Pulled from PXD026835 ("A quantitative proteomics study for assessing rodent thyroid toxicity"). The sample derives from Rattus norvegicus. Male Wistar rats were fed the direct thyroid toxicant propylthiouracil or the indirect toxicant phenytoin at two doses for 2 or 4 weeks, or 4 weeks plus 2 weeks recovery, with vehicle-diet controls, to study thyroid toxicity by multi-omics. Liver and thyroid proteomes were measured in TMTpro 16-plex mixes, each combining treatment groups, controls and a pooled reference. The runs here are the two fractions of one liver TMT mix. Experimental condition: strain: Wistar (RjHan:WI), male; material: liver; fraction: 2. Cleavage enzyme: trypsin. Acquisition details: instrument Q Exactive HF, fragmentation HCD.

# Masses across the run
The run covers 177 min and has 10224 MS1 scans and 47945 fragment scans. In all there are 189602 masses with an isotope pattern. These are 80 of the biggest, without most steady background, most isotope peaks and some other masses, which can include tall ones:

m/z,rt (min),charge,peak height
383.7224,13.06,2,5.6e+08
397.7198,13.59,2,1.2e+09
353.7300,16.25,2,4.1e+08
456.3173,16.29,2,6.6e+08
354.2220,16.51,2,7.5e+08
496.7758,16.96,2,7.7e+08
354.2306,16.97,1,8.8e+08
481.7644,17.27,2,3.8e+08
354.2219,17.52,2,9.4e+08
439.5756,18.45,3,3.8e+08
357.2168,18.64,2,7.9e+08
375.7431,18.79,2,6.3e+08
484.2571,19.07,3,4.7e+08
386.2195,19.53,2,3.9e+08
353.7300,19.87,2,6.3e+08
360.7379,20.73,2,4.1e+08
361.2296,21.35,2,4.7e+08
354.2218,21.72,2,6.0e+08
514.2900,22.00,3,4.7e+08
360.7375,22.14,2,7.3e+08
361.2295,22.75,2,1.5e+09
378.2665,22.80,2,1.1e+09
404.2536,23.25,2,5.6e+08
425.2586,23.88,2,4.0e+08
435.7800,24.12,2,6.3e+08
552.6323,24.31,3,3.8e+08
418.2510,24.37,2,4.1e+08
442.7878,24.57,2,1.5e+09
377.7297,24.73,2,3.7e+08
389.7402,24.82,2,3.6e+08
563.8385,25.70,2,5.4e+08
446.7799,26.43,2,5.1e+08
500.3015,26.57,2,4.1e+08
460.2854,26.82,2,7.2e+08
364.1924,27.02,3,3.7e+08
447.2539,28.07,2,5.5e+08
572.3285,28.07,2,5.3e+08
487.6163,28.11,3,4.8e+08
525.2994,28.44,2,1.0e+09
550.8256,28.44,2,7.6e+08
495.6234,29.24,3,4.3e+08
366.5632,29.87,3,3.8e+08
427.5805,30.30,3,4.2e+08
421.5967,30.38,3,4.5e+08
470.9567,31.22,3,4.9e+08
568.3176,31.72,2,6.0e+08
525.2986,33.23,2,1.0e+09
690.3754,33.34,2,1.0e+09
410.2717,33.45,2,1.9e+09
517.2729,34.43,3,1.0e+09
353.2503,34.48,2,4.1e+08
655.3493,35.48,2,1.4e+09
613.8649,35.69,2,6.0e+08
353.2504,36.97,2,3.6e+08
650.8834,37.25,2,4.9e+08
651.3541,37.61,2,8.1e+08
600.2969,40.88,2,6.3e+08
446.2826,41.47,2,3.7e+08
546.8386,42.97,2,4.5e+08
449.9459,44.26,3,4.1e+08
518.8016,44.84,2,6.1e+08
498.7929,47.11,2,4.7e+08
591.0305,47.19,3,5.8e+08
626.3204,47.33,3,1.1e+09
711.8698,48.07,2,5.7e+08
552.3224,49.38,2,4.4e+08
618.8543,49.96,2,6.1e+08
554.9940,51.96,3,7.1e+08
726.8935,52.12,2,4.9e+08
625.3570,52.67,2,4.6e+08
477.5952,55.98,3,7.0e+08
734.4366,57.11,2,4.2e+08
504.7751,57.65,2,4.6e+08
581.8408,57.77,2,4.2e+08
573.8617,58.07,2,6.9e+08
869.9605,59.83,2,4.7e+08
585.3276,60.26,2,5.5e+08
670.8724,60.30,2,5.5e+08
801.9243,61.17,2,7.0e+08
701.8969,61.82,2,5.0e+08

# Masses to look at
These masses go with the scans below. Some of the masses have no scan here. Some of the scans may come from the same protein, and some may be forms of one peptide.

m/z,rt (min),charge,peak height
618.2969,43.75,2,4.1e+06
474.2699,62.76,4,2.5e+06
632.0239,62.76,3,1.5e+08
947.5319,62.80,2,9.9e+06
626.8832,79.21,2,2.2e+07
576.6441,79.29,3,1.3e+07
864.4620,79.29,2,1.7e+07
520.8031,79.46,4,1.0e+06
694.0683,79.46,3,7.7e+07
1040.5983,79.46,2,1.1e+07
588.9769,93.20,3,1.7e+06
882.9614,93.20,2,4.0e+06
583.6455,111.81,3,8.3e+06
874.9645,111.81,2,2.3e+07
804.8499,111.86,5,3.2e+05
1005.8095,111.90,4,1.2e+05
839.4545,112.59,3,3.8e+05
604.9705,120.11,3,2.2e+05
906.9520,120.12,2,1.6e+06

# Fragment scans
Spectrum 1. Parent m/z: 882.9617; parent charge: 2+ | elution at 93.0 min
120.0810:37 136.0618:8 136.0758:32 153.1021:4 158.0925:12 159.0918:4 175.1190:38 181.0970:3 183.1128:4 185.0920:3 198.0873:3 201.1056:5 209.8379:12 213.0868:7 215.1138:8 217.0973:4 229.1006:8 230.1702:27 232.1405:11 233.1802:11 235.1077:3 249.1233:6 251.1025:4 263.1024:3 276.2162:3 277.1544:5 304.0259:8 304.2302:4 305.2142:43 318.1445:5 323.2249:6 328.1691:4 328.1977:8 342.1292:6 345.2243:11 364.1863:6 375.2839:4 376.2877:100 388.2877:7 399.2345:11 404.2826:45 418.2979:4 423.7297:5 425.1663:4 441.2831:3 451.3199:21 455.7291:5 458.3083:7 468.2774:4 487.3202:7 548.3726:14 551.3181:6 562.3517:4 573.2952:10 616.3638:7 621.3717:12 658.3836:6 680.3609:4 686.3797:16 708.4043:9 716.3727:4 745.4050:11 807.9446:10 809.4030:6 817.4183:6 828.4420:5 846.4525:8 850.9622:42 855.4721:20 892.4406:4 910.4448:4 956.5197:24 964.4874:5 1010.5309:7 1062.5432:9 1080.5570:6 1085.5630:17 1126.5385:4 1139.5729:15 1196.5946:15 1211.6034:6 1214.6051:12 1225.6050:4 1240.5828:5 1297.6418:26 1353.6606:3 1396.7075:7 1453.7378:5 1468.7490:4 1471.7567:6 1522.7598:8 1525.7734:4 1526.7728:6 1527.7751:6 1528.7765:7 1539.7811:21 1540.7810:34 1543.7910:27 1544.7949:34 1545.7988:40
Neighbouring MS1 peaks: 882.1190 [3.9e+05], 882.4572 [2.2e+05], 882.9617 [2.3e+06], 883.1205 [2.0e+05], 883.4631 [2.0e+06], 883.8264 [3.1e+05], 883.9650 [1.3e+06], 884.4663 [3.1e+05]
Possible identities:
- (+304.21)-VM(+15.99)EETFSYLLGR - secure
Fragment annotation:
- imm(F), 120.0810
- imm(Y), 136.0758
- y1-NH3, 158.0925
- y1, 175.1190
- y2-NH3, 215.1138
- y2, 232.1405
- cleaved tag, 305.2142
- y3-NH3, 328.1977
- y3, 345.2243
- int. SYL, 364.1863
- a1, 376.2877
- b1, 404.2826
- y4-NH3, 441.2831
- y4, 458.3083
- b2-CH4SO, 487.3202
- b2, 551.3181
- b3-CH4SO, 616.3638
- y5, 621.3717
- b3, 680.3609
- y6, 708.4043
- b4-CH4SO, 745.4050
- b4, 809.4030
- b5-CH4SO, 846.4525
- precursor-CH4SO²⁺, 850.9622
- y7, 855.4721
- b5-H2O, 892.4406
- b5, 910.4448
- y8, 956.5197
- b7-CH4SO, 1080.5570
- y9, 1085.5630
- b7-H2O, 1126.5385
- y10-H2O, 1196.5946
- y10, 1214.6051
- y11-CH4SO, 1297.6418

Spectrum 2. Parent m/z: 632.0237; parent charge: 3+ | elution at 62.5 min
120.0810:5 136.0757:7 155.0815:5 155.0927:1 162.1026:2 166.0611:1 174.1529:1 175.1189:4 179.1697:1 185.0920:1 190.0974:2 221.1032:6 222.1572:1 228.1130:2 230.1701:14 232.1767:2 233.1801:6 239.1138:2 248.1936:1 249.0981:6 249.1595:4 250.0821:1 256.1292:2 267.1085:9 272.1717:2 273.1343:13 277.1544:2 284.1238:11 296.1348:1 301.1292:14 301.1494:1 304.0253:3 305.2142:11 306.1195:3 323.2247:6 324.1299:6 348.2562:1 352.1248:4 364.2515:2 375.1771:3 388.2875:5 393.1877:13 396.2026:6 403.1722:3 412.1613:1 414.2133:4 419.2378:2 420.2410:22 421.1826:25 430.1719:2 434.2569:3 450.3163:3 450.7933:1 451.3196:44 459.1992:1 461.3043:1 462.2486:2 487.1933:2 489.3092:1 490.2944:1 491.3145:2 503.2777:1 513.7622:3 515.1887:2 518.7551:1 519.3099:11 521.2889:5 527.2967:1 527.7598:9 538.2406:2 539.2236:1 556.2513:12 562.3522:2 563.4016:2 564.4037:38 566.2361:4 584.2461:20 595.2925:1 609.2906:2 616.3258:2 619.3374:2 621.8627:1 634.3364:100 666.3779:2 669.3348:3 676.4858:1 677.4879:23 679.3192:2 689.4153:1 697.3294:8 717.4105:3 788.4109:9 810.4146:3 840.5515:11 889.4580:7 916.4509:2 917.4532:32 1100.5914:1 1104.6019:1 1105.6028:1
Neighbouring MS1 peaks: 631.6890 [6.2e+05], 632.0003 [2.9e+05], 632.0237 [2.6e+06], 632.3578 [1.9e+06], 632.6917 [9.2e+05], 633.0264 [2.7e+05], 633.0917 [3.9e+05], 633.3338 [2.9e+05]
Possible identities:
- (+304.21)-DVDPGEHYIIK(+304.21) - secure
Fragment annotation:
- imm(Y), 136.0757
- int. PG, 155.0815
- int. EH-CO, 239.1138
- int. EH-H2O, 249.0981
- int. YI-CO, 249.1595
- int. EH, 267.1085
- int. HY-CO, 273.1343
- int. YI, 277.1544
- int. PGE, 284.1238
- int. HY, 301.1292
- cleaved tag, 305.2142
- int. GEH-H2O, 306.1195
- int. GEH, 324.1299
- int. EHY-H2O, 412.1613
- int. HYI, 414.2133
- b1, 420.2410
- int. PGEH, 421.1826
- int. EHY, 430.1719
- y1, 451.3196
- int. GEHY, 487.1933
- y5²⁺, 489.3092
- a2, 491.3145
- b7-H2O²⁺, 518.7551
- b2, 519.3099
- int. HYII, 527.2967
- b7²⁺, 527.7598
- y2, 564.4037
- int. PGEHY, 584.2461
- b8²⁺, 609.2906
- b3-H2O, 616.3258
- y8-H2O²⁺, 621.8627
- b3, 634.3364
- y3, 677.4879
- int. PGEHYI, 697.3294
- b5, 788.4109
- y4, 840.5515
- a6, 889.4580
- b6, 917.4532

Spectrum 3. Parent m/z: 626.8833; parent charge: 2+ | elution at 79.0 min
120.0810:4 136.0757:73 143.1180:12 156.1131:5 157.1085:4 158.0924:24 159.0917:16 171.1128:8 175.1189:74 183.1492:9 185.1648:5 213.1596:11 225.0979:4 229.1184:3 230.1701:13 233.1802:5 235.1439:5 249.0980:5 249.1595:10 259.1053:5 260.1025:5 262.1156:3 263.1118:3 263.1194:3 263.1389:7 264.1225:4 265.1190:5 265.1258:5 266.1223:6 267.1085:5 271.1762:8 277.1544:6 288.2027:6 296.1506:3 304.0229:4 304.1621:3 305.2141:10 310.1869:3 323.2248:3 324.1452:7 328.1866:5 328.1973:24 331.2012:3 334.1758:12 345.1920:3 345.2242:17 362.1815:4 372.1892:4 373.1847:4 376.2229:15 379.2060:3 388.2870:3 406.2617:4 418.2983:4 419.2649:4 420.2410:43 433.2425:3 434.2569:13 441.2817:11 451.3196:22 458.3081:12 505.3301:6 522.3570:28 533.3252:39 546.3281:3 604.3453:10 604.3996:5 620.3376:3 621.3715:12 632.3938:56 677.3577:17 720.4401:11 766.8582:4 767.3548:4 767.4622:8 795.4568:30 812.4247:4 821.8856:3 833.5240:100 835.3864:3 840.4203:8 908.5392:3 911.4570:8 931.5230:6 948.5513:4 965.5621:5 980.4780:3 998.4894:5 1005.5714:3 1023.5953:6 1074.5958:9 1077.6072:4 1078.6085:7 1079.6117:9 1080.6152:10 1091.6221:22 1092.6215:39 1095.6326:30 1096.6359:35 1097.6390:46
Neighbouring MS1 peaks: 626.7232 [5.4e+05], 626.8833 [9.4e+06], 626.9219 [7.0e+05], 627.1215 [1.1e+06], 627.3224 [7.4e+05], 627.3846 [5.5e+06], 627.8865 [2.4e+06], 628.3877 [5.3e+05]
Possible identities:
- (+304.21)-DIVYIGLR - secure
Fragment annotation:
- imm(Y), 136.0757
- int. IG-CO, 143.1180
- y1-H2O, 157.1085
- y1-NH3, 158.0924
- int. IG, 171.1128
- y1, 175.1189
- int. IV-CO, 185.1648
- int. IV, 213.1596
- int. VY-CO, 235.1439
- int. YI-CO, 249.1595
- int. VY, 263.1389
- y2-NH3, 271.1762
- int. YI, 277.1544
- y2, 288.2027
- cleaved tag, 305.2141
- y3-NH3, 328.1973
- int. YIG, 334.1758
- y3, 345.2242
- int. IVY, 376.2229
- b1, 420.2410
- int. VYIG, 433.2425
- y4-NH3, 441.2817
- y4, 458.3081
- a2, 505.3301
- b2, 533.3252
- y5-NH3, 604.3453
- a3, 604.3996
- y5, 621.3715
- b3, 632.3938
- y6, 720.4401
- a4, 767.4622
- b4, 795.4568
- y7, 833.5240
- b5, 908.5392
- b6, 965.5621

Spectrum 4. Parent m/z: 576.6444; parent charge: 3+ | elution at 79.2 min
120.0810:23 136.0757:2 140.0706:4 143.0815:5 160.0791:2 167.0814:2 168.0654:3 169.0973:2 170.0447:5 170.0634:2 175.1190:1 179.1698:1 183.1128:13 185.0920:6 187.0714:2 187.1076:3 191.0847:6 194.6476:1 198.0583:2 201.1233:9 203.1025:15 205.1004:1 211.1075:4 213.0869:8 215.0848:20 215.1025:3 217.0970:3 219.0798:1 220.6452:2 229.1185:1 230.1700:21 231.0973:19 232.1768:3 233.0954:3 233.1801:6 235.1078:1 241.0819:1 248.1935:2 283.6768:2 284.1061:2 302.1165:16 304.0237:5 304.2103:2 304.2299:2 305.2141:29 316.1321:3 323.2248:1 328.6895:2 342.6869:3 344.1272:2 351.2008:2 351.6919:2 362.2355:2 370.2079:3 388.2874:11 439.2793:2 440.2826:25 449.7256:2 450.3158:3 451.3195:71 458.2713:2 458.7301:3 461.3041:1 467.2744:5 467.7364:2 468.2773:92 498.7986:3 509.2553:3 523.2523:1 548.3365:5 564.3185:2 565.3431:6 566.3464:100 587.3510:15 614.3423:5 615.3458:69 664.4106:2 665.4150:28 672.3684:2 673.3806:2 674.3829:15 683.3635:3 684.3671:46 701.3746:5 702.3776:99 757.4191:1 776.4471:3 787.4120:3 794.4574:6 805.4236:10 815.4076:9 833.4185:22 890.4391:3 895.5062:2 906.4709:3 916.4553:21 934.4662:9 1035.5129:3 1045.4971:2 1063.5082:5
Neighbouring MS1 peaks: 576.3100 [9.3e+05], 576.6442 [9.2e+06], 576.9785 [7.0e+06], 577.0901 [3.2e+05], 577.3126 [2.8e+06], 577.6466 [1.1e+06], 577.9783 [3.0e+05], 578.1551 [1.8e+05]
Possible identities:
- (+304.21)-YFSMTEVDK(+304.21) - secure
Fragment annotation:
- imm(F), 120.0810
- imm(Y), 136.0757
- int. VD-CO, 187.1076
- int. SM-CO, 191.0847
- int. EV-CO, 201.1233
- int. TE-CO, 203.1025
- int. MT-CO, 205.1004
- int. EV-H2O, 211.1075
- int. TE-H2O, 213.0869
- int. MT-H2O, 215.0848
- int. VD, 215.1025
- int. FS-H2O, 217.0970
- int. SM, 219.0798
- int. EV, 229.1185
- int. TE, 231.0973
- int. MT, 233.0954
- int. FS, 235.1078
- y2²⁺, 283.6768
- cleaved tag, 305.2141
- a1, 440.2826
- y1, 451.3195
- b1, 468.2773
- y2-H2O, 548.3365
- y2, 566.3464
- a2, 587.3510
- b2, 615.3458
- y3, 665.4150
- a3, 674.3829
- b3-H2O, 684.3671
- b3, 702.3776
- y4-H2O, 776.4471
- y4, 794.4574
- a4, 805.4236
- b4-H2O, 815.4076
- b4, 833.4185
- y5, 895.5062
- a5, 906.4709
- b5-H2O, 916.4553
- b5, 934.4662
- a6, 1035.5129
- b6-H2O, 1045.4971
- b6, 1063.5082

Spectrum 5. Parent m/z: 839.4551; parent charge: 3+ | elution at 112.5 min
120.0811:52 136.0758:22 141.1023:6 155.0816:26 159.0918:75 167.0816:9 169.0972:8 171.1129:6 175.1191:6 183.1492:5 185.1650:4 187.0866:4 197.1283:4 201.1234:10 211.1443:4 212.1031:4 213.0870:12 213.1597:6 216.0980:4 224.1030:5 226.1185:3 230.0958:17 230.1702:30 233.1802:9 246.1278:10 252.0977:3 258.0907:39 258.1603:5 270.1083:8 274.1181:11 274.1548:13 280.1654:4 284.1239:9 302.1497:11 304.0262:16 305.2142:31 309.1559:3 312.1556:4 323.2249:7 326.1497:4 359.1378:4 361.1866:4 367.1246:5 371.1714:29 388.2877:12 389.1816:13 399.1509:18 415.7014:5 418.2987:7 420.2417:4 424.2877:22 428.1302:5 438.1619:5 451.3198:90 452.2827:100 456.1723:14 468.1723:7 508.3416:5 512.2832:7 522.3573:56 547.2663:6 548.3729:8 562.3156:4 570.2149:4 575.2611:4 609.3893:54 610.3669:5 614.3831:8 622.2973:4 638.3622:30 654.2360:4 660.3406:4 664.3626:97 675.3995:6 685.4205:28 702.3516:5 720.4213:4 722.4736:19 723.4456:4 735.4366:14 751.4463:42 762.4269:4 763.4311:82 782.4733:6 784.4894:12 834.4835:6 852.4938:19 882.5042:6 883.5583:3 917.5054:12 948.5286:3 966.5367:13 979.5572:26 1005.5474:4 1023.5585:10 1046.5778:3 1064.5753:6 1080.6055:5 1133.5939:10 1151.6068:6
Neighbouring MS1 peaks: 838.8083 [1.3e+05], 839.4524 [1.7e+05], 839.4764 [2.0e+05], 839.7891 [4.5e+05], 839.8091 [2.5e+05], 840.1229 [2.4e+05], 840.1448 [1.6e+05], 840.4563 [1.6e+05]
Possible identities:
- (+304.21)-FPDVPGFSWVTPC(+57.02)ISAK(+304.21) - secure
Fragment annotation:
- imm(F), 120.0811
- int. PG, 155.0816
- imm(W), 159.0918
- int. VP, 197.1283
- int. VT, 201.1234
- int. PD, 213.0870
- int. PC(+57.02)-CO, 230.0958
- int. PC(+57.02), 258.0907
- int. SW, 274.1181
- int. PGF, 302.1497
- cleaved tag, 305.2142
- int. PDV, 312.1556
- int. TPC(+57.02), 359.1378
- int. PGFS, 389.1816
- a1, 424.2877
- y1, 451.3198
- b1, 452.2827
- y2, 522.3573
- int. PGFSW, 575.2611
- y3, 609.3893
- b3, 664.3626
- y4, 722.4736
- a4, 735.4366
- b4, 763.4311
- y5, 882.5042
- b6, 917.5054
- y6, 979.5572
- b7, 1064.5753
- y7, 1080.6055
- b8-H2O, 1133.5939
- b8, 1151.6068
Looks chimeric with: (+304.21)-FWITNGPDADVLVVYAK(+304.21) [z=3] - b2 638.3622, y3 685.4205, b3 751.4463, y4 784.4894, b4 852.4938, y5 883.5583, b5 966.5367, b6 1023.5585

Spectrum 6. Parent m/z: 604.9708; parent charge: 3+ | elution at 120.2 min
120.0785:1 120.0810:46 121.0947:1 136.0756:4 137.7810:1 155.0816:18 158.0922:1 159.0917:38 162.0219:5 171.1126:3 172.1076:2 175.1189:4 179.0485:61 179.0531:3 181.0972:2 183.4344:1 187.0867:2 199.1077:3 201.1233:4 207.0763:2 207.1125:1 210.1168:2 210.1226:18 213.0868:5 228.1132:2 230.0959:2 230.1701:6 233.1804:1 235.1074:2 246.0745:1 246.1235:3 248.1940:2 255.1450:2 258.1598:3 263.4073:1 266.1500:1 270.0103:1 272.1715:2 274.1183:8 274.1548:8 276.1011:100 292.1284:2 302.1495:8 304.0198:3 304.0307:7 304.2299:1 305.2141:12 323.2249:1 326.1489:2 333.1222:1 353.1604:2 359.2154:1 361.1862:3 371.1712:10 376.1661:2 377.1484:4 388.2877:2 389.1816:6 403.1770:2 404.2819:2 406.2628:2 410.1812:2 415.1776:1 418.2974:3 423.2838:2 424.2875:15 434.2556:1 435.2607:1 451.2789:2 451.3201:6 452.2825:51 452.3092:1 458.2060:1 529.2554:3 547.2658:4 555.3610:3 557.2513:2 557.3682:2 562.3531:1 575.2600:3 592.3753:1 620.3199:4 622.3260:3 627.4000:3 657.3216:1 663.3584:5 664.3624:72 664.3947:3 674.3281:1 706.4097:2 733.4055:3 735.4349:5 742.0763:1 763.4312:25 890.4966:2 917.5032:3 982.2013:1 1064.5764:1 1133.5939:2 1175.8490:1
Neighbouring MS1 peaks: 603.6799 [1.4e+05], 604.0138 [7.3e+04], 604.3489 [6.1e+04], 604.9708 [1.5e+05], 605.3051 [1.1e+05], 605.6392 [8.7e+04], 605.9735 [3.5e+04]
Against scan 5, this peptide measures about 703.45 Da lighter. Shared peaks include that scan's b1, b3, b4, b6 and b7. Shifted by that mass: that scan's y5 to 179.0485 (y1 here), y6 to 276.1011 (y2 here), y7 to 377.1484 (y3 here).
Possible identities:
- (+304.21)-FPDVPGFSWVTPC(+57.02) - secure
Fragment annotation:
- imm(F), 120.0810
- int. PG, 155.0816
- imm(W), 159.0917
- int. TP-CO, 171.1126
- y1, 179.0485
- int. TP-H2O, 181.0972
- int. TP, 199.1077
- int. VT, 201.1233
- int. FS-CO, 207.1125
- int. PD, 213.0868
- int. FS, 235.1074
- int. SW-CO, 246.1235
- int. SW, 274.1183
- y2, 276.1011
- int. GFS, 292.1284
- int. PGF, 302.1495
- cleaved tag, 305.2141
- y3, 377.1484
- int. PGFS, 389.1816
- a1, 424.2875
- b1, 452.2825
- y4-H2O, 458.2060
- int. PGFSW, 575.2600
- b3, 664.3624
- int. PGFSWV, 674.3281
- a4, 735.4349
- b4, 763.4312
- b6, 917.5032
- b7, 1064.5764
- b8-H2O, 1133.5939

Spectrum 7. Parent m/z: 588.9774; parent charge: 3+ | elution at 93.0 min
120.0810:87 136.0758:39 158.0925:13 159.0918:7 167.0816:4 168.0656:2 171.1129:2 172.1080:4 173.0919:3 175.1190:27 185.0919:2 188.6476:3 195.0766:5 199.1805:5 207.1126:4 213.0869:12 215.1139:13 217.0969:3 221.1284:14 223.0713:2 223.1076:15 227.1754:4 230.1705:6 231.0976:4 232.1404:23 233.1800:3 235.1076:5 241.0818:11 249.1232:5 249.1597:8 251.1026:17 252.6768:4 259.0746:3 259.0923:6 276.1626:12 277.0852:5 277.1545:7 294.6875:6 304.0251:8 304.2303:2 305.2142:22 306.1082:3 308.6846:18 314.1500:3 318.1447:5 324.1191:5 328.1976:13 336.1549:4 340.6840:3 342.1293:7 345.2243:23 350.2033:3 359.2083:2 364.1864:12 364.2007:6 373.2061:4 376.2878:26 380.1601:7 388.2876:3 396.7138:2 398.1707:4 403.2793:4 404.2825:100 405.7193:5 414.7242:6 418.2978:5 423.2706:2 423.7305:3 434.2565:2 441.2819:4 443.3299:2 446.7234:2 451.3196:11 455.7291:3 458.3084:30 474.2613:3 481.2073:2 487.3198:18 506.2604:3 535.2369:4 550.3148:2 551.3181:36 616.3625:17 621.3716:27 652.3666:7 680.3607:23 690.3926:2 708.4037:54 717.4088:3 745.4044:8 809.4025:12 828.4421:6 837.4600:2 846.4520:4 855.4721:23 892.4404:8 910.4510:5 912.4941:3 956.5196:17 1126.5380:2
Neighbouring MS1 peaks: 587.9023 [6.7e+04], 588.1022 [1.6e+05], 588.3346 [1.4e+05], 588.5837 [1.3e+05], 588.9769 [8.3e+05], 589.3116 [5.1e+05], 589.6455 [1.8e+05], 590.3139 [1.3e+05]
The same neutral mass as scan 1, in a different charge state and at about the same time. The peaks in common include scan 1's y1, y2, y3, y4, y5, y6, y7 and y8.
Possible identities:
- (+304.21)-VM(+15.99)EETFSYLLGR - secure
Fragment annotation:
- imm(F), 120.0810
- imm(Y), 136.0758
- y1-NH3, 158.0925
- int. LG, 171.1129
- y1, 175.1190
- int. LL-CO, 199.1805
- int. FS-CO, 207.1126
- int. ET-H2O, 213.0869
- y2-NH3, 215.1139
- int. FS-H2O, 217.0969
- int. TF-CO, 221.1284
- int. SY-CO, 223.1076
- int. LL, 227.1754
- int. ET, 231.0976
- y2, 232.1404
- int. FS, 235.1076
- int. EE-H2O, 241.0818
- int. TF, 249.1232
- int. YL-CO, 249.1597
- int. SY, 251.1026
- int. M(+15.99)E-H2O, 259.0746
- int. EE, 259.0923
- int. M(+15.99)E, 277.0852
- int. YL, 277.1545
- cleaved tag, 305.2142
- int. TFS-H2O, 318.1447
- y3-NH3, 328.1976
- int. TFS, 336.1549
- y3, 345.2243
- int. SYL, 364.1864
- a1, 376.2878
- int. FSY-H2O, 380.1601
- int. FSY, 398.1707
- b1, 404.2825
- y4-NH3, 441.2819
- y4, 458.3084
- b2-CH4SO, 487.3198
- b2, 551.3181
- b3-CH4SO, 616.3625
- y5, 621.3716
- a3, 652.3666
- b3, 680.3607
- y6-H2O, 690.3926
- y6, 708.4037
- b4-CH4SO, 745.4044
- b4, 809.4025
- y7-H2O, 837.4600
- b5-CH4SO, 846.4520
- y7, 855.4721
- b5-H2O, 892.4404
- b5, 910.4510
- y8, 956.5196
- b7-H2O, 1126.5380

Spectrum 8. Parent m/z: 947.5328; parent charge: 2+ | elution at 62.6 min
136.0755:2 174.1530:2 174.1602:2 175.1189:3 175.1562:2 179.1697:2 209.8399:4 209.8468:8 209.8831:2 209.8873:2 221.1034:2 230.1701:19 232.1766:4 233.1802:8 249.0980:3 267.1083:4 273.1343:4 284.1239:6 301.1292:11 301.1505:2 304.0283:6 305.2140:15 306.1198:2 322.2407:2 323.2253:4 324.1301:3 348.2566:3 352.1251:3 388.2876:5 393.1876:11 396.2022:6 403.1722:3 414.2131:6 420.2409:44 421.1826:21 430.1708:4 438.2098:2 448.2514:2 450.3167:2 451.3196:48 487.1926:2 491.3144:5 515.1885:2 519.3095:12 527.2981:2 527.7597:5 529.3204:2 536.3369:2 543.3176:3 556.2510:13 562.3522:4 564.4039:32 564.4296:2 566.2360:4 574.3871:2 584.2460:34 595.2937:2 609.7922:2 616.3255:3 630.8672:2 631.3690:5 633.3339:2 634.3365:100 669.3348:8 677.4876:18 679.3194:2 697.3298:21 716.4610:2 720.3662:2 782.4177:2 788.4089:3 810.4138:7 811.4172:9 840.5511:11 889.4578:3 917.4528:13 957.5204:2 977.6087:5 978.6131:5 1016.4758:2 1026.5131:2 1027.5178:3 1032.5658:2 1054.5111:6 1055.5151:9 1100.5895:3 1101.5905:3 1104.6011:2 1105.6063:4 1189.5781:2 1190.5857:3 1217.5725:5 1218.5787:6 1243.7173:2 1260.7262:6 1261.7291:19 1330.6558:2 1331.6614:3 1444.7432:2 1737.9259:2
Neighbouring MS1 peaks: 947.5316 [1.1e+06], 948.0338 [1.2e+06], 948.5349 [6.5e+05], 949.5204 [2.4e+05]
The same neutral mass as scan 2, at another charge and at about the same time. The peaks in common include scan 2's b3, b5, b6, b7²⁺, y1, y2, y3 and y4.
Possible identities:
- (+304.21)-DVDPGEHYIIK(+304.21) - secure
Fragment annotation:
- imm(Y), 136.0755
- int. EH-H2O, 249.0980
- int. EH, 267.1083
- int. HY-CO, 273.1343
- int. PGE, 284.1239
- int. HY, 301.1292
- cleaved tag, 305.2140
- int. GEH-H2O, 306.1198
- int. GEH, 324.1301
- int. HYI, 414.2131
- b1, 420.2409
- int. PGEH, 421.1826
- int. EHY, 430.1708
- y1, 451.3196
- int. GEHY, 487.1926
- a2, 491.3144
- b2, 519.3095
- int. HYII, 527.2981
- b7²⁺, 527.7597
- y2, 564.4039
- int. PGEHY, 584.2460
- b3-H2O, 616.3255
- y8²⁺, 630.8672
- b3, 634.3365
- y3, 677.4876
- int. PGEHYI, 697.3298
- b5, 788.4089
- y4, 840.5511
- a6, 889.4578
- b6, 917.4528
- y5, 977.6087
- y5+i, 978.6131
- a7, 1026.5131
- b7, 1054.5111
- a8, 1189.5781
- a8+i, 1190.5857
- b8, 1217.5725
- b8+i, 1218.5787
- y8, 1260.7262
- b9, 1330.6558
- b9+i, 1331.6614

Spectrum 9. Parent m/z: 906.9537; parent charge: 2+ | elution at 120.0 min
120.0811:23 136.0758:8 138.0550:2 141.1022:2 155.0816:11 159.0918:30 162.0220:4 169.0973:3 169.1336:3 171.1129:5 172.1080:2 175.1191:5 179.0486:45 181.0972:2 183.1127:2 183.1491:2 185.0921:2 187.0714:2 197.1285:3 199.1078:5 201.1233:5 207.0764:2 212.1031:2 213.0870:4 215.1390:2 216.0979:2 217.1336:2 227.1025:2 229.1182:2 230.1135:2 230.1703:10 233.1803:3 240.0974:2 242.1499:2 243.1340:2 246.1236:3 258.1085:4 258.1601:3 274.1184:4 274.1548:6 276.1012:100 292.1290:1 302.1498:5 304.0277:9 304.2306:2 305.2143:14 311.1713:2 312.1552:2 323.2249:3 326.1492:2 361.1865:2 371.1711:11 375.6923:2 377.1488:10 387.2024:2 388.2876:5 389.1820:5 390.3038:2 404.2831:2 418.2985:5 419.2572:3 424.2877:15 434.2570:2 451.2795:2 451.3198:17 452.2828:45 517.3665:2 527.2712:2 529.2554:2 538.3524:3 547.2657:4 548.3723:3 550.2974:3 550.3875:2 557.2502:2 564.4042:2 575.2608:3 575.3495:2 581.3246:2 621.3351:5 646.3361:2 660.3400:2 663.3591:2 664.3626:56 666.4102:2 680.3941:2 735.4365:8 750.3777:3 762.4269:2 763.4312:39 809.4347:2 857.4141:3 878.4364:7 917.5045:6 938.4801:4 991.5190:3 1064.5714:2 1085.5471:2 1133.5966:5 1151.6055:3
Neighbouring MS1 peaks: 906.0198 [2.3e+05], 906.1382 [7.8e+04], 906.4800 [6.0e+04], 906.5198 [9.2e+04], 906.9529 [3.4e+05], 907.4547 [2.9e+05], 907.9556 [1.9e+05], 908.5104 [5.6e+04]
Same neutral mass as scan 6, at another charge and at about the same time. The peaks in common include that scan's b1, b3, b4, b6, b7, y1, y2 and y3.
Possible identities:
- (+304.21)-FPDVPGFSWVTPC(+57.02) - secure
Fragment annotation:
- imm(F), 120.0811
- int. PG, 155.0816
- imm(W), 159.0918
- int. VP-CO, 169.1336
- int. TP-CO, 171.1129
- y1, 179.0486
- int. TP-H2O, 181.0972
- int. VT-H2O, 183.1127
- int. PD-CO, 185.0921
- int. VP, 197.1285
- int. TP, 199.1078
- int. VT, 201.1233
- int. PD, 213.0870
- int. SW-CO, 246.1236
- int. SW, 274.1184
- y2, 276.1012
- int. GFS, 292.1290
- int. PGF, 302.1498
- cleaved tag, 305.2143
- int. PDV, 312.1552
- y3, 377.1488
- int. WVT, 387.2024
- int. PGFS, 389.1820
- a1, 424.2877
- b1, 452.2828
- int. PGFSW, 575.2608
- b3, 664.3626
- a4, 735.4365
- b4, 763.4312
- b6, 917.5045
- b7, 1064.5714
- b8-H2O, 1133.5966
- b8, 1151.6055

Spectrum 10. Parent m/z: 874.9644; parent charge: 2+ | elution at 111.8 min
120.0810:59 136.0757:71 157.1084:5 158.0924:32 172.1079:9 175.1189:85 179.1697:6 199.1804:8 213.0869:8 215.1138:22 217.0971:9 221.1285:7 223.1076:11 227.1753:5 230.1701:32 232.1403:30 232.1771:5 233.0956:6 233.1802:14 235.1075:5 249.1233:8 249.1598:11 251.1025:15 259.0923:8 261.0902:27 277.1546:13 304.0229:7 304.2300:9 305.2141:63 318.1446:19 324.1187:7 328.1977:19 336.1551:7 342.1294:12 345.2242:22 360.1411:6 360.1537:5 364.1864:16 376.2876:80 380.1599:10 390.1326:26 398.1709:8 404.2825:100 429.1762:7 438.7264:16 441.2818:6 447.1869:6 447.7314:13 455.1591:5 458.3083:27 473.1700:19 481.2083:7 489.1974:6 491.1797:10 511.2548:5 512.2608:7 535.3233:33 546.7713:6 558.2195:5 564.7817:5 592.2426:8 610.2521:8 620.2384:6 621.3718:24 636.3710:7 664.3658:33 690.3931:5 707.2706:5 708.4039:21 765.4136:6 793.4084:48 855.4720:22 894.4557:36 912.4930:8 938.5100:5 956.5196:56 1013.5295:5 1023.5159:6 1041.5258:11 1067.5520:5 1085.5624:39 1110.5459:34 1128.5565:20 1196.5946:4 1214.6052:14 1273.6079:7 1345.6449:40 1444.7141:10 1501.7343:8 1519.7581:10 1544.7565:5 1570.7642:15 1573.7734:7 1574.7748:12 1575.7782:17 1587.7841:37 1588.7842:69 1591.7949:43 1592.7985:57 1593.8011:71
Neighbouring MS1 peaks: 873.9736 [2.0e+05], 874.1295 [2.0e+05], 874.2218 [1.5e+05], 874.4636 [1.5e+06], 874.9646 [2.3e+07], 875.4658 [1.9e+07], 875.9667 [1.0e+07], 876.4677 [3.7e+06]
Compared with scan 1, this peptide measures about 15.99 Da lighter. Shared peaks include that scan's y3, y4, y5, y6, y7, y8, y9 and y10. Moved by the same mass: that scan's b2 to 535.3233, b3 to 664.3658, b4 to 793.4084, b5 to 894.4557.
Possible identities:
- (+304.21)-VMEETFSYLLGR - secure
Fragment annotation:
- imm(F), 120.0810
- imm(Y), 136.0757
- y1-H2O, 157.1084
- y1-NH3, 158.0924
- y1, 175.1189
- int. LL-CO, 199.1804
- y2-NH3, 215.1138
- int. FS-H2O, 217.0971
- int. TF-CO, 221.1285
- int. SY-CO, 223.1076
- int. LL, 227.1753
- y2, 232.1403
- int. ME-CO, 233.0956
- int. FS, 235.1075
- int. TF, 249.1233
- int. YL-CO, 249.1598
- int. SY, 251.1025
- int. EE, 259.0923
- int. ME, 261.0902
- int. YL, 277.1546
- cleaved tag, 305.2141
- int. TFS-H2O, 318.1446
- y3-NH3, 328.1977
- int. TFS, 336.1551
- int. EET-H2O, 342.1294
- y3, 345.2242
- int. EET, 360.1411
- int. SYL, 364.1864
- a1, 376.2876
- int. FSY-H2O, 380.1599
- int. MEE, 390.1326
- int. FSY, 398.1709
- b1, 404.2825
- y4-NH3, 441.2818
- y4, 458.3083
- int. MEET, 491.1797
- int. FSYL, 511.2548
- b2, 535.3233
- y5, 621.3718
- a3, 636.3710
- b3, 664.3658
- y6-H2O, 690.3931
- y6, 708.4039
- a4, 765.4136
- b4, 793.4084
- y7, 855.4720
- b5, 894.4557
- y8-H2O, 938.5100
- y8, 956.5196
- a6, 1013.5295
- b6-H2O, 1023.5159
- b6, 1041.5258
- y9-H2O, 1067.5520
- y9, 1085.5624
- b7-H2O, 1110.5459
- b7, 1128.5565
- y10-H2O, 1196.5946
- y10, 1214.6052
- b8-H2O, 1273.6079
- y11, 1345.6449

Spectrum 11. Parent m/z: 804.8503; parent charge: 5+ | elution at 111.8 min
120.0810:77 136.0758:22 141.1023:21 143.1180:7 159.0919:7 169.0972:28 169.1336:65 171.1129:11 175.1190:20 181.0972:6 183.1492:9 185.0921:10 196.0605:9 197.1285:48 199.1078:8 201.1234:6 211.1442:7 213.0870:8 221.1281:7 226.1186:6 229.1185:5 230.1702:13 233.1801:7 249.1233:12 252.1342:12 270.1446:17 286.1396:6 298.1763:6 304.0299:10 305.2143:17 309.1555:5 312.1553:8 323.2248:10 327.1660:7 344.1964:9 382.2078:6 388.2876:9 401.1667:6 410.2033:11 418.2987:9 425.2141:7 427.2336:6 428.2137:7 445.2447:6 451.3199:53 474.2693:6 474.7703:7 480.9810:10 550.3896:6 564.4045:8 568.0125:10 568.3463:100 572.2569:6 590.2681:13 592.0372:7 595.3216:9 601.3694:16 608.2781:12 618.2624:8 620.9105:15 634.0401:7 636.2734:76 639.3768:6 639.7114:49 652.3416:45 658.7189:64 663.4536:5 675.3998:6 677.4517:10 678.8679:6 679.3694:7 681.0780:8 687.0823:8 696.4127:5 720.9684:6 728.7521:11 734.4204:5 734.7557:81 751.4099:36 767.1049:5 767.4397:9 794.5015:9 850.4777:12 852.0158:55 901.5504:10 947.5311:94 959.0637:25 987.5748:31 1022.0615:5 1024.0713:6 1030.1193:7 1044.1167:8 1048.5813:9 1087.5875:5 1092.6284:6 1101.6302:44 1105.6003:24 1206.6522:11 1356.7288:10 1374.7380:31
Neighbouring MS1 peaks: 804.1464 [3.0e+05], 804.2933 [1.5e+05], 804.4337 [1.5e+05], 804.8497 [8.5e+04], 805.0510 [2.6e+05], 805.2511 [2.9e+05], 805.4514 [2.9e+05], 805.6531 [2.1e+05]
Possible identities:
- (+304.21)-K(+304.21)RPIHLSFDVDGLDPVFTPATGTPVVGGLSYR - secure
Fragment annotation:
- imm(F), 120.0810
- imm(Y), 136.0758
- int. PA-CO, 141.1023
- int. GL-CO, 143.1180
- int. PA, 169.0972
- int. PV-CO, 169.1336
- int. GL, 171.1129
- y1, 175.1190
- int. TP-H2O, 181.0972
- int. PI-CO, 183.1492
- int. DP-CO, 185.0921
- int. PV, 197.1285
- int. TP, 199.1078
- int. LS, 201.1234
- int. PI, 211.1442
- int. DP, 213.0870
- int. FT-CO, 221.1281
- int. LD, 229.1185
- int. FT, 249.1233
- int. TPA-H2O, 252.1342
- int. TPA, 270.1446
- int. DGL, 286.1396
- int. TPV, 298.1763
- cleaved tag, 305.2143
- int. DPV, 312.1553
- int. PATG, 327.1660
- int. PVF, 344.1964
- int. DGLD, 401.1667
- y3, 425.2141
- int. PATGT, 428.2137
- int. PVFT, 445.2447
- y9²⁺, 474.2693
- b7³⁺, 480.9810
- b9³⁺, 568.3463
- y5, 595.3216
- b10³⁺, 601.3694
- b5²⁺, 620.9105
- b11³⁺, 639.7114
- y6, 652.3416
- b12³⁺, 658.7189
- b6²⁺, 677.4517
- y14-H2O²⁺, 678.8679
- y14-H2O²⁺+i, 679.3694
- b13³⁺, 696.4127
- b7²⁺, 720.9684
- b14³⁺, 734.7557
- y7, 751.4099
- b15³⁺, 767.1049
- b15³⁺+i, 767.4397
- b8²⁺, 794.5015
- y8, 850.4777
- b9²⁺, 852.0158
- b10²⁺, 901.5504
- y9, 947.5311
- b11²⁺, 959.0637
- b12²⁺, 987.5748
- b13²⁺, 1044.1167
- y10, 1048.5813
- y11-H2O, 1087.5875
- b14-H2O²⁺, 1092.6284
- b14²⁺, 1101.6302
- y11, 1105.6003
- y12, 1206.6522
- y14-H2O, 1356.7288
- y14, 1374.7380

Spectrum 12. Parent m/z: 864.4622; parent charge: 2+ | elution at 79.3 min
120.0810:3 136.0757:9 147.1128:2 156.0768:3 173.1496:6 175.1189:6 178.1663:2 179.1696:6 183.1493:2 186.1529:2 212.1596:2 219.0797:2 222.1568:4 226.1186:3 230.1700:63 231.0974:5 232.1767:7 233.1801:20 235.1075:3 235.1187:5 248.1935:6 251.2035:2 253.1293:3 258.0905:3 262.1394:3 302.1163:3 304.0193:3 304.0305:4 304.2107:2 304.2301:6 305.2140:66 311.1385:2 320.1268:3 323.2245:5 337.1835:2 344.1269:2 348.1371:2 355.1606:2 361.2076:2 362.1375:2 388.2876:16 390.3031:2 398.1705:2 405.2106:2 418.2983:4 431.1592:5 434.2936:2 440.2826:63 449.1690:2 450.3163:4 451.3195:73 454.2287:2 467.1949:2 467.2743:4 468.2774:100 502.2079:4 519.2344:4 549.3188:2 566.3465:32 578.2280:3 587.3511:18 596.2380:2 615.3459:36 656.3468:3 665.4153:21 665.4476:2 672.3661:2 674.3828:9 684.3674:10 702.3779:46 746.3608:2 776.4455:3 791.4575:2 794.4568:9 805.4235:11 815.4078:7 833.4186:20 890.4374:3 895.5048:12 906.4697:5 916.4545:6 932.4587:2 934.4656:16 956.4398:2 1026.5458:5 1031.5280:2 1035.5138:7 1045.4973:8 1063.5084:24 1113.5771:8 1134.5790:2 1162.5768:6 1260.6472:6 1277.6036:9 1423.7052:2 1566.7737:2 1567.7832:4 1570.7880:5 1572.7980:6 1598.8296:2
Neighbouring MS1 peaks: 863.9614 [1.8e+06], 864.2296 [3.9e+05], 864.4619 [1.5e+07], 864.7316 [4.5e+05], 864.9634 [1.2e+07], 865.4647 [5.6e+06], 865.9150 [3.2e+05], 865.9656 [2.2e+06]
The same neutral mass as scan 4, in a different charge state and at about the same time. Recurring here: scan 4's b4, b5, b6, y1, y2, y3, y4 and y5.
Possible identities:
- (+304.21)-YFSMTEVDK(+304.21) - secure
Fragment annotation:
- imm(F), 120.0810
- imm(Y), 136.0757
- int. SM, 219.0797
- int. TE, 231.0974
- int. FS, 235.1075
- int. SMT-H2O, 302.1163
- cleaved tag, 305.2140
- int. SMT, 320.1268
- int. MTE-H2O, 344.1269
- int. MTE, 362.1375
- y1-NH3, 434.2936
- a1, 440.2826
- int. SMTE, 449.1690
- y1, 451.3195
- int. FSMT, 467.1949
- b1, 468.2774
- y2-NH3, 549.3188
- y2, 566.3465
- a2, 587.3511
- b2, 615.3459
- y3, 665.4153
- a3, 674.3828
- b3-H2O, 684.3674
- b3, 702.3779
- y4-H2O, 776.4455
- y4, 794.4568
- a4, 805.4235
- b4-H2O, 815.4078
- b4, 833.4186
- y5, 895.5048
- a5, 906.4697
- b5-H2O, 916.4545
- b5, 934.4656
- y6, 1026.5458
- a6, 1035.5138
- b6-H2O, 1045.4973
- b6, 1063.5084
- y7, 1113.5771
- a7, 1134.5790
- b7, 1162.5768
- y8, 1260.6472
- b8, 1277.6036

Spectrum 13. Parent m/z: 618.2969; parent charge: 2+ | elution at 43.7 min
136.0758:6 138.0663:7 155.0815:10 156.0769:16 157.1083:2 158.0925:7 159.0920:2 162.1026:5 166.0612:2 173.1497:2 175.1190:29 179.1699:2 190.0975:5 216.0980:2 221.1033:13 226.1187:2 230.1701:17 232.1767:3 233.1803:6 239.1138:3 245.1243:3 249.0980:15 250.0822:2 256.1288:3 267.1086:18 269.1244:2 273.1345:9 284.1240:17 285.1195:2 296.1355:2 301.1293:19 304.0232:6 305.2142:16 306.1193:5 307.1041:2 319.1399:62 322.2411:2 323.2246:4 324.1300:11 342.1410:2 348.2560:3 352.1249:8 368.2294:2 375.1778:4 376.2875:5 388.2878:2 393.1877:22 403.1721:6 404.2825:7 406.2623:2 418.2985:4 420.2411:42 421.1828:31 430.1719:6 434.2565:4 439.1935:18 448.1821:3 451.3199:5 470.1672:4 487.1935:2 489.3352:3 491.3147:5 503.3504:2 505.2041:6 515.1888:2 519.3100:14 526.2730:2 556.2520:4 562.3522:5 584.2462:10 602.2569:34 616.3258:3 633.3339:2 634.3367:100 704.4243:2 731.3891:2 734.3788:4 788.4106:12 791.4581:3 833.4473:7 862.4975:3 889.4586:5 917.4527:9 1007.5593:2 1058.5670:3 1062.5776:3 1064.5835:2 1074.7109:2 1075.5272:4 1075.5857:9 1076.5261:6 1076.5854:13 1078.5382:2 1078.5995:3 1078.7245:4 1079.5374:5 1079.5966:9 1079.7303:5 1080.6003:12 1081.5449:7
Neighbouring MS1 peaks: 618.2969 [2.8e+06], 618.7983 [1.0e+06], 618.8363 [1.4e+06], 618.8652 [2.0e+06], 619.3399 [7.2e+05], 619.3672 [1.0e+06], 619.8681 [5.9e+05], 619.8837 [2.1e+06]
Compared with scan 2, the neutral mass is about 658.47 Da lighter. The peaks in common include scan 2's b1, b2, b3, b5 and b6.
Possible identities:
- (+304.21)-DVDPGEHY - secure
Fragment annotation:
- imm(Y), 136.0758
- int. PGE, 284.1240
- y2-H2O, 301.1293
- cleaved tag, 305.2142
- int. GEH-H2O, 306.1193
- y2, 319.1399
- int. GEH, 324.1300
- b1, 420.2411
- int. PGEH, 421.1828
- y3-H2O, 430.1719
- y3, 448.1821
- y4-H2O, 487.1935
- a2, 491.3147
- y4, 505.2041
- b2, 519.3100
- y5-H2O, 584.2462
- y5, 602.2569
- b3-H2O, 616.3258
- b3, 634.3367
- b4, 731.3891
- b5, 788.4106
- a6, 889.4586
- b6, 917.4527

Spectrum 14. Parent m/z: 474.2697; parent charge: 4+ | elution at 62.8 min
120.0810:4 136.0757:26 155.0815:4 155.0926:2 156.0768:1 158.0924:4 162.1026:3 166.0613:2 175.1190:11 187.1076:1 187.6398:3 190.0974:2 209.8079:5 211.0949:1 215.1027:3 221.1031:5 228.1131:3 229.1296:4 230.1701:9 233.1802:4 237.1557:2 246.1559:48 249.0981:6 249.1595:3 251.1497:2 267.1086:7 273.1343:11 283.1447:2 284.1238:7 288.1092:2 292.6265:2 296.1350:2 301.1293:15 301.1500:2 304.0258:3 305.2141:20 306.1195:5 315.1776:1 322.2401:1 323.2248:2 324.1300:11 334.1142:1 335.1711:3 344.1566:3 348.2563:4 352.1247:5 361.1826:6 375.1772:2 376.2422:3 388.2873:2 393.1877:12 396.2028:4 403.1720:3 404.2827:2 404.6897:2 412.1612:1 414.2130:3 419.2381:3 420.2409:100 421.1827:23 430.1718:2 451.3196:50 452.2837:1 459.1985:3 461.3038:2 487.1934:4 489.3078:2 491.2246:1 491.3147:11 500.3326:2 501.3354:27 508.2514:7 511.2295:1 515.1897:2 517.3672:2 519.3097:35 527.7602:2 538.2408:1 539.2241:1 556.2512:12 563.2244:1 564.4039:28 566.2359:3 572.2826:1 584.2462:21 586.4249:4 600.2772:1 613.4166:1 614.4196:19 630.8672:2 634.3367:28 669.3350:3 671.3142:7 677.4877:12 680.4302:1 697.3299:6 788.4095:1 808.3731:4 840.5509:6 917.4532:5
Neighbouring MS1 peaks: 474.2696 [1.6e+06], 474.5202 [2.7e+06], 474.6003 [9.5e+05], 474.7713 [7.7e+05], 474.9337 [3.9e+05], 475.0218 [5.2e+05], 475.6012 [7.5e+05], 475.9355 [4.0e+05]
Same neutral mass as scan 2, in a different charge state and at about the same time. The peaks in common include that scan's b5, b6, b7²⁺, y1, y2, y3, y4 and y5²⁺.
Possible identities:
- (+304.21)-DVDPGEHYIIK(+304.21) - secure
Fragment annotation:
- imm(Y), 136.0757
- int. PG, 155.0815
- int. VD-CO, 187.1076
- int. VD, 215.1027
- int. EH-H2O, 249.0981
- int. EH, 267.1086
- int. HY-CO, 273.1343
- int. PGE, 284.1238
- int. HY, 301.1293
- cleaved tag, 305.2141
- int. GEH-H2O, 306.1195
- int. GEH, 324.1300
- int. EHY-H2O, 412.1612
- int. HYI, 414.2130
- b1, 420.2409
- int. PGEH, 421.1827
- int. EHY, 430.1718
- y1, 451.3196
- int. GEHY, 487.1934
- y5²⁺, 489.3078
- a2, 491.3147
- b2, 519.3097
- b7²⁺, 527.7602
- y2, 564.4039
- int. PGEHY, 584.2462
- y8²⁺, 630.8672
- b3, 634.3367
- y3, 677.4877
- int. PGEHYI, 697.3299
- b5, 788.4095
- y4, 840.5509
- b6, 917.4532

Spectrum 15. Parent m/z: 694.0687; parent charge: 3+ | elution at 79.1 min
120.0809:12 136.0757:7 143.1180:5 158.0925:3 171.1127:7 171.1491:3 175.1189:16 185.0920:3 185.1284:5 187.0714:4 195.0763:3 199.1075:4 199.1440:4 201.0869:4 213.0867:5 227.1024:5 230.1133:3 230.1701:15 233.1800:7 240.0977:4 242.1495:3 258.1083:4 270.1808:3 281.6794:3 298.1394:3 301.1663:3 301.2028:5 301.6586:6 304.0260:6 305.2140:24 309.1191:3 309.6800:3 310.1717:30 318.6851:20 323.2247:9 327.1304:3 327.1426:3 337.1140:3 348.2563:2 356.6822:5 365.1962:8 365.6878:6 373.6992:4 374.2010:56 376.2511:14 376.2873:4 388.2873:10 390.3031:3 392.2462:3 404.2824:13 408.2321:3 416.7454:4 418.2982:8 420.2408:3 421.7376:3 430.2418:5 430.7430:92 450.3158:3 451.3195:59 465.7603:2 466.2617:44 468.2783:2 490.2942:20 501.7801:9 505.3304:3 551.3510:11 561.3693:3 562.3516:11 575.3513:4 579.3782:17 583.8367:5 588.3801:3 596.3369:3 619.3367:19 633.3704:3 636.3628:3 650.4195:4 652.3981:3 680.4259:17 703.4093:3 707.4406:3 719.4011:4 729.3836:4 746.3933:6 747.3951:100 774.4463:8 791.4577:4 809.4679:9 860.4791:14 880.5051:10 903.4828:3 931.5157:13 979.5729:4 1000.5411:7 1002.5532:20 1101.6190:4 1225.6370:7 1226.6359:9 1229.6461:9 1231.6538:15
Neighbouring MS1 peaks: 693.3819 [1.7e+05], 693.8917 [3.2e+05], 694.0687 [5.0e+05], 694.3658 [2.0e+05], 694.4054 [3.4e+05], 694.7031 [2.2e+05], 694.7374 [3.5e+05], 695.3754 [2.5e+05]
Possible identities:
- (+304.21)-ANEQLAAVVAETQK(+304.21) - secure
Fragment annotation:
- int. AAV, 242.1495
- int. AVV, 270.1808
- y2-NH3²⁺, 281.6794
- cleaved tag, 305.2140
- a1, 348.2563
- b1, 376.2511
- y1, 451.3195
- b2, 490.2942
- y2-H2O, 561.3693
- y2-NH3, 562.3516
- y2, 579.3782
- b3, 619.3367
- y3, 680.4259
- a4, 719.4011
- b4-H2O, 729.3836
- b4, 747.3951
- y4-H2O, 791.4577
- y4, 809.4679
- b5, 860.4791
- y5, 880.5051
- b6, 931.5157
- y6, 979.5729
- b7, 1002.5532
- b8, 1101.6190

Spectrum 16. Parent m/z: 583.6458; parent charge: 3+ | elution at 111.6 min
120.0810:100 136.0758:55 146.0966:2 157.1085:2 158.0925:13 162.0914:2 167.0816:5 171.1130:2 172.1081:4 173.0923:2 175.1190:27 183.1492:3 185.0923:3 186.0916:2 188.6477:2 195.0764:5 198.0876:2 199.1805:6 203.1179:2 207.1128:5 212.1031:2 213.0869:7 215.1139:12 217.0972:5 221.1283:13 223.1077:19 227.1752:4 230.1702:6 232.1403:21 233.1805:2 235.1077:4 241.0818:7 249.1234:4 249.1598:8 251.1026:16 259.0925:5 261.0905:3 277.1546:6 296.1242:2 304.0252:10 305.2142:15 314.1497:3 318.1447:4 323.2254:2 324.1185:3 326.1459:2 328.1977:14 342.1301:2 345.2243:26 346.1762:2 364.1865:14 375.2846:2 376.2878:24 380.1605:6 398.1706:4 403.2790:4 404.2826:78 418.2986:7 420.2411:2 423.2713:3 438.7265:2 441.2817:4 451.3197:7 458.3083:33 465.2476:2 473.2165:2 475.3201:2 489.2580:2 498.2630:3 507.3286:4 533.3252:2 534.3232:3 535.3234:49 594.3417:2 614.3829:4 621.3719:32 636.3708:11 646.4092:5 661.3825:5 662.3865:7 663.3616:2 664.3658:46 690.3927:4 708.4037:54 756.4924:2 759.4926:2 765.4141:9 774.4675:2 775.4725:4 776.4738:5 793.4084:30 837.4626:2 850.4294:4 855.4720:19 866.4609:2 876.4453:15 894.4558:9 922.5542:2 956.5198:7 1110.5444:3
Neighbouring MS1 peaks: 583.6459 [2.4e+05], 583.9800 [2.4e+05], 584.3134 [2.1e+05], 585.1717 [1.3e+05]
Same neutral mass as scan 10, in a different charge state and at about the same time. Shared peaks include that scan's y1, y2, y3, y4, y5, y6, y7 and y8.
Possible identities:
- (+304.21)-VMEETFSYLLGR - secure
Fragment annotation:
- imm(F), 120.0810
- imm(Y), 136.0758
- y1-H2O, 157.1085
- y1-NH3, 158.0925
- int. LG, 171.1130
- y1, 175.1190
- int. LL-CO, 199.1805
- int. FS-CO, 207.1128
- y2-NH3, 215.1139
- int. FS-H2O, 217.0972
- int. TF-CO, 221.1283
- int. SY-CO, 223.1077
- int. LL, 227.1752
- y2, 232.1403
- int. FS, 235.1077
- int. EE-H2O, 241.0818
- int. TF, 249.1234
- int. YL-CO, 249.1598
- int. SY, 251.1026
- int. EE, 259.0925
- int. ME, 261.0905
- int. YL, 277.1546
- cleaved tag, 305.2142
- y3-NH3, 328.1977
- y3, 345.2243
- int. SYL-H2O, 346.1762
- int. SYL, 364.1865
- a1, 376.2878
- int. FSY-H2O, 380.1605
- int. FSY, 398.1706
- b1, 404.2826
- y4-NH3, 441.2817
- y4, 458.3083
- a2, 507.3286
- b2, 535.3234
- y5, 621.3719
- a3, 636.3708
- b3, 664.3658
- y6-H2O, 690.3927
- y6, 708.4037
- a4, 765.4141
- b4, 793.4084
- y7-H2O, 837.4626
- y7, 855.4720
- a5, 866.4609
- b5-H2O, 876.4453
- b5, 894.4558
- y8, 956.5198
- b7-H2O, 1110.5444

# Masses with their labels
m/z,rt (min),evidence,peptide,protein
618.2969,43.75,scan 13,(+304.21)-DVDPGEHY,Arg1
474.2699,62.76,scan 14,(+304.21)-DVDPGEHYIIK(+304.21),Arg1
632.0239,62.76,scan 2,(+304.21)-DVDPGEHYIIK(+304.21),Arg1
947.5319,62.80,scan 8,(+304.21)-DVDPGEHYIIK(+304.21),Arg1
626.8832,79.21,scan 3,(+304.21)-DIVYIGLR,Arg1
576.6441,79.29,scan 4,(+304.21)-YFSMTEVDK(+304.21),Arg1
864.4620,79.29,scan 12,(+304.21)-YFSMTEVDK(+304.21),Arg1
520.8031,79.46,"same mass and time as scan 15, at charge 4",(+304.21)-ANEQLAAVVAETQK(+304.21),Arg1
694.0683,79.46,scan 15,(+304.21)-ANEQLAAVVAETQK(+304.21),Arg1
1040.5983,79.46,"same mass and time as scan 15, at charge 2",(+304.21)-ANEQLAAVVAETQK(+304.21),Arg1
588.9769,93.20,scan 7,(+304.21)-VM(+15.99)EETFSYLLGR,Arg1
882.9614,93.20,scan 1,(+304.21)-VM(+15.99)EETFSYLLGR,Arg1
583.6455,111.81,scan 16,(+304.21)-VMEETFSYLLGR,Arg1
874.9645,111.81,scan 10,(+304.21)-VMEETFSYLLGR,Arg1
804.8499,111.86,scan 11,(+304.21)-K(+304.21)RPIHLSFDVDGLDPVFTPATGTPVVGGLSYR,Arg1
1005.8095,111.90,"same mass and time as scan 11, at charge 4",(+304.21)-K(+304.21)RPIHLSFDVDGLDPVFTPATGTPVVGGLSYR,Arg1
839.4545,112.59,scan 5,(+304.21)-FPDVPGFSWVTPC(+57.02)ISAK(+304.21),Arg1
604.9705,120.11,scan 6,(+304.21)-FPDVPGFSWVTPC(+57.02),Arg1
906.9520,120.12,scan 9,(+304.21)-FPDVPGFSWVTPC(+57.02),Arg1

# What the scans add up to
- Scans 1, 2, 3, 4, 5, 6, 7, 8, 9, 10, 11, 12, 13, 14, 15 and 16: 9 peptides of Arginase-1 (Arg1, P07824). These scans cover residues 76-89, 156-191, 197-205, 211-222 and 224-255 of its 323 residues.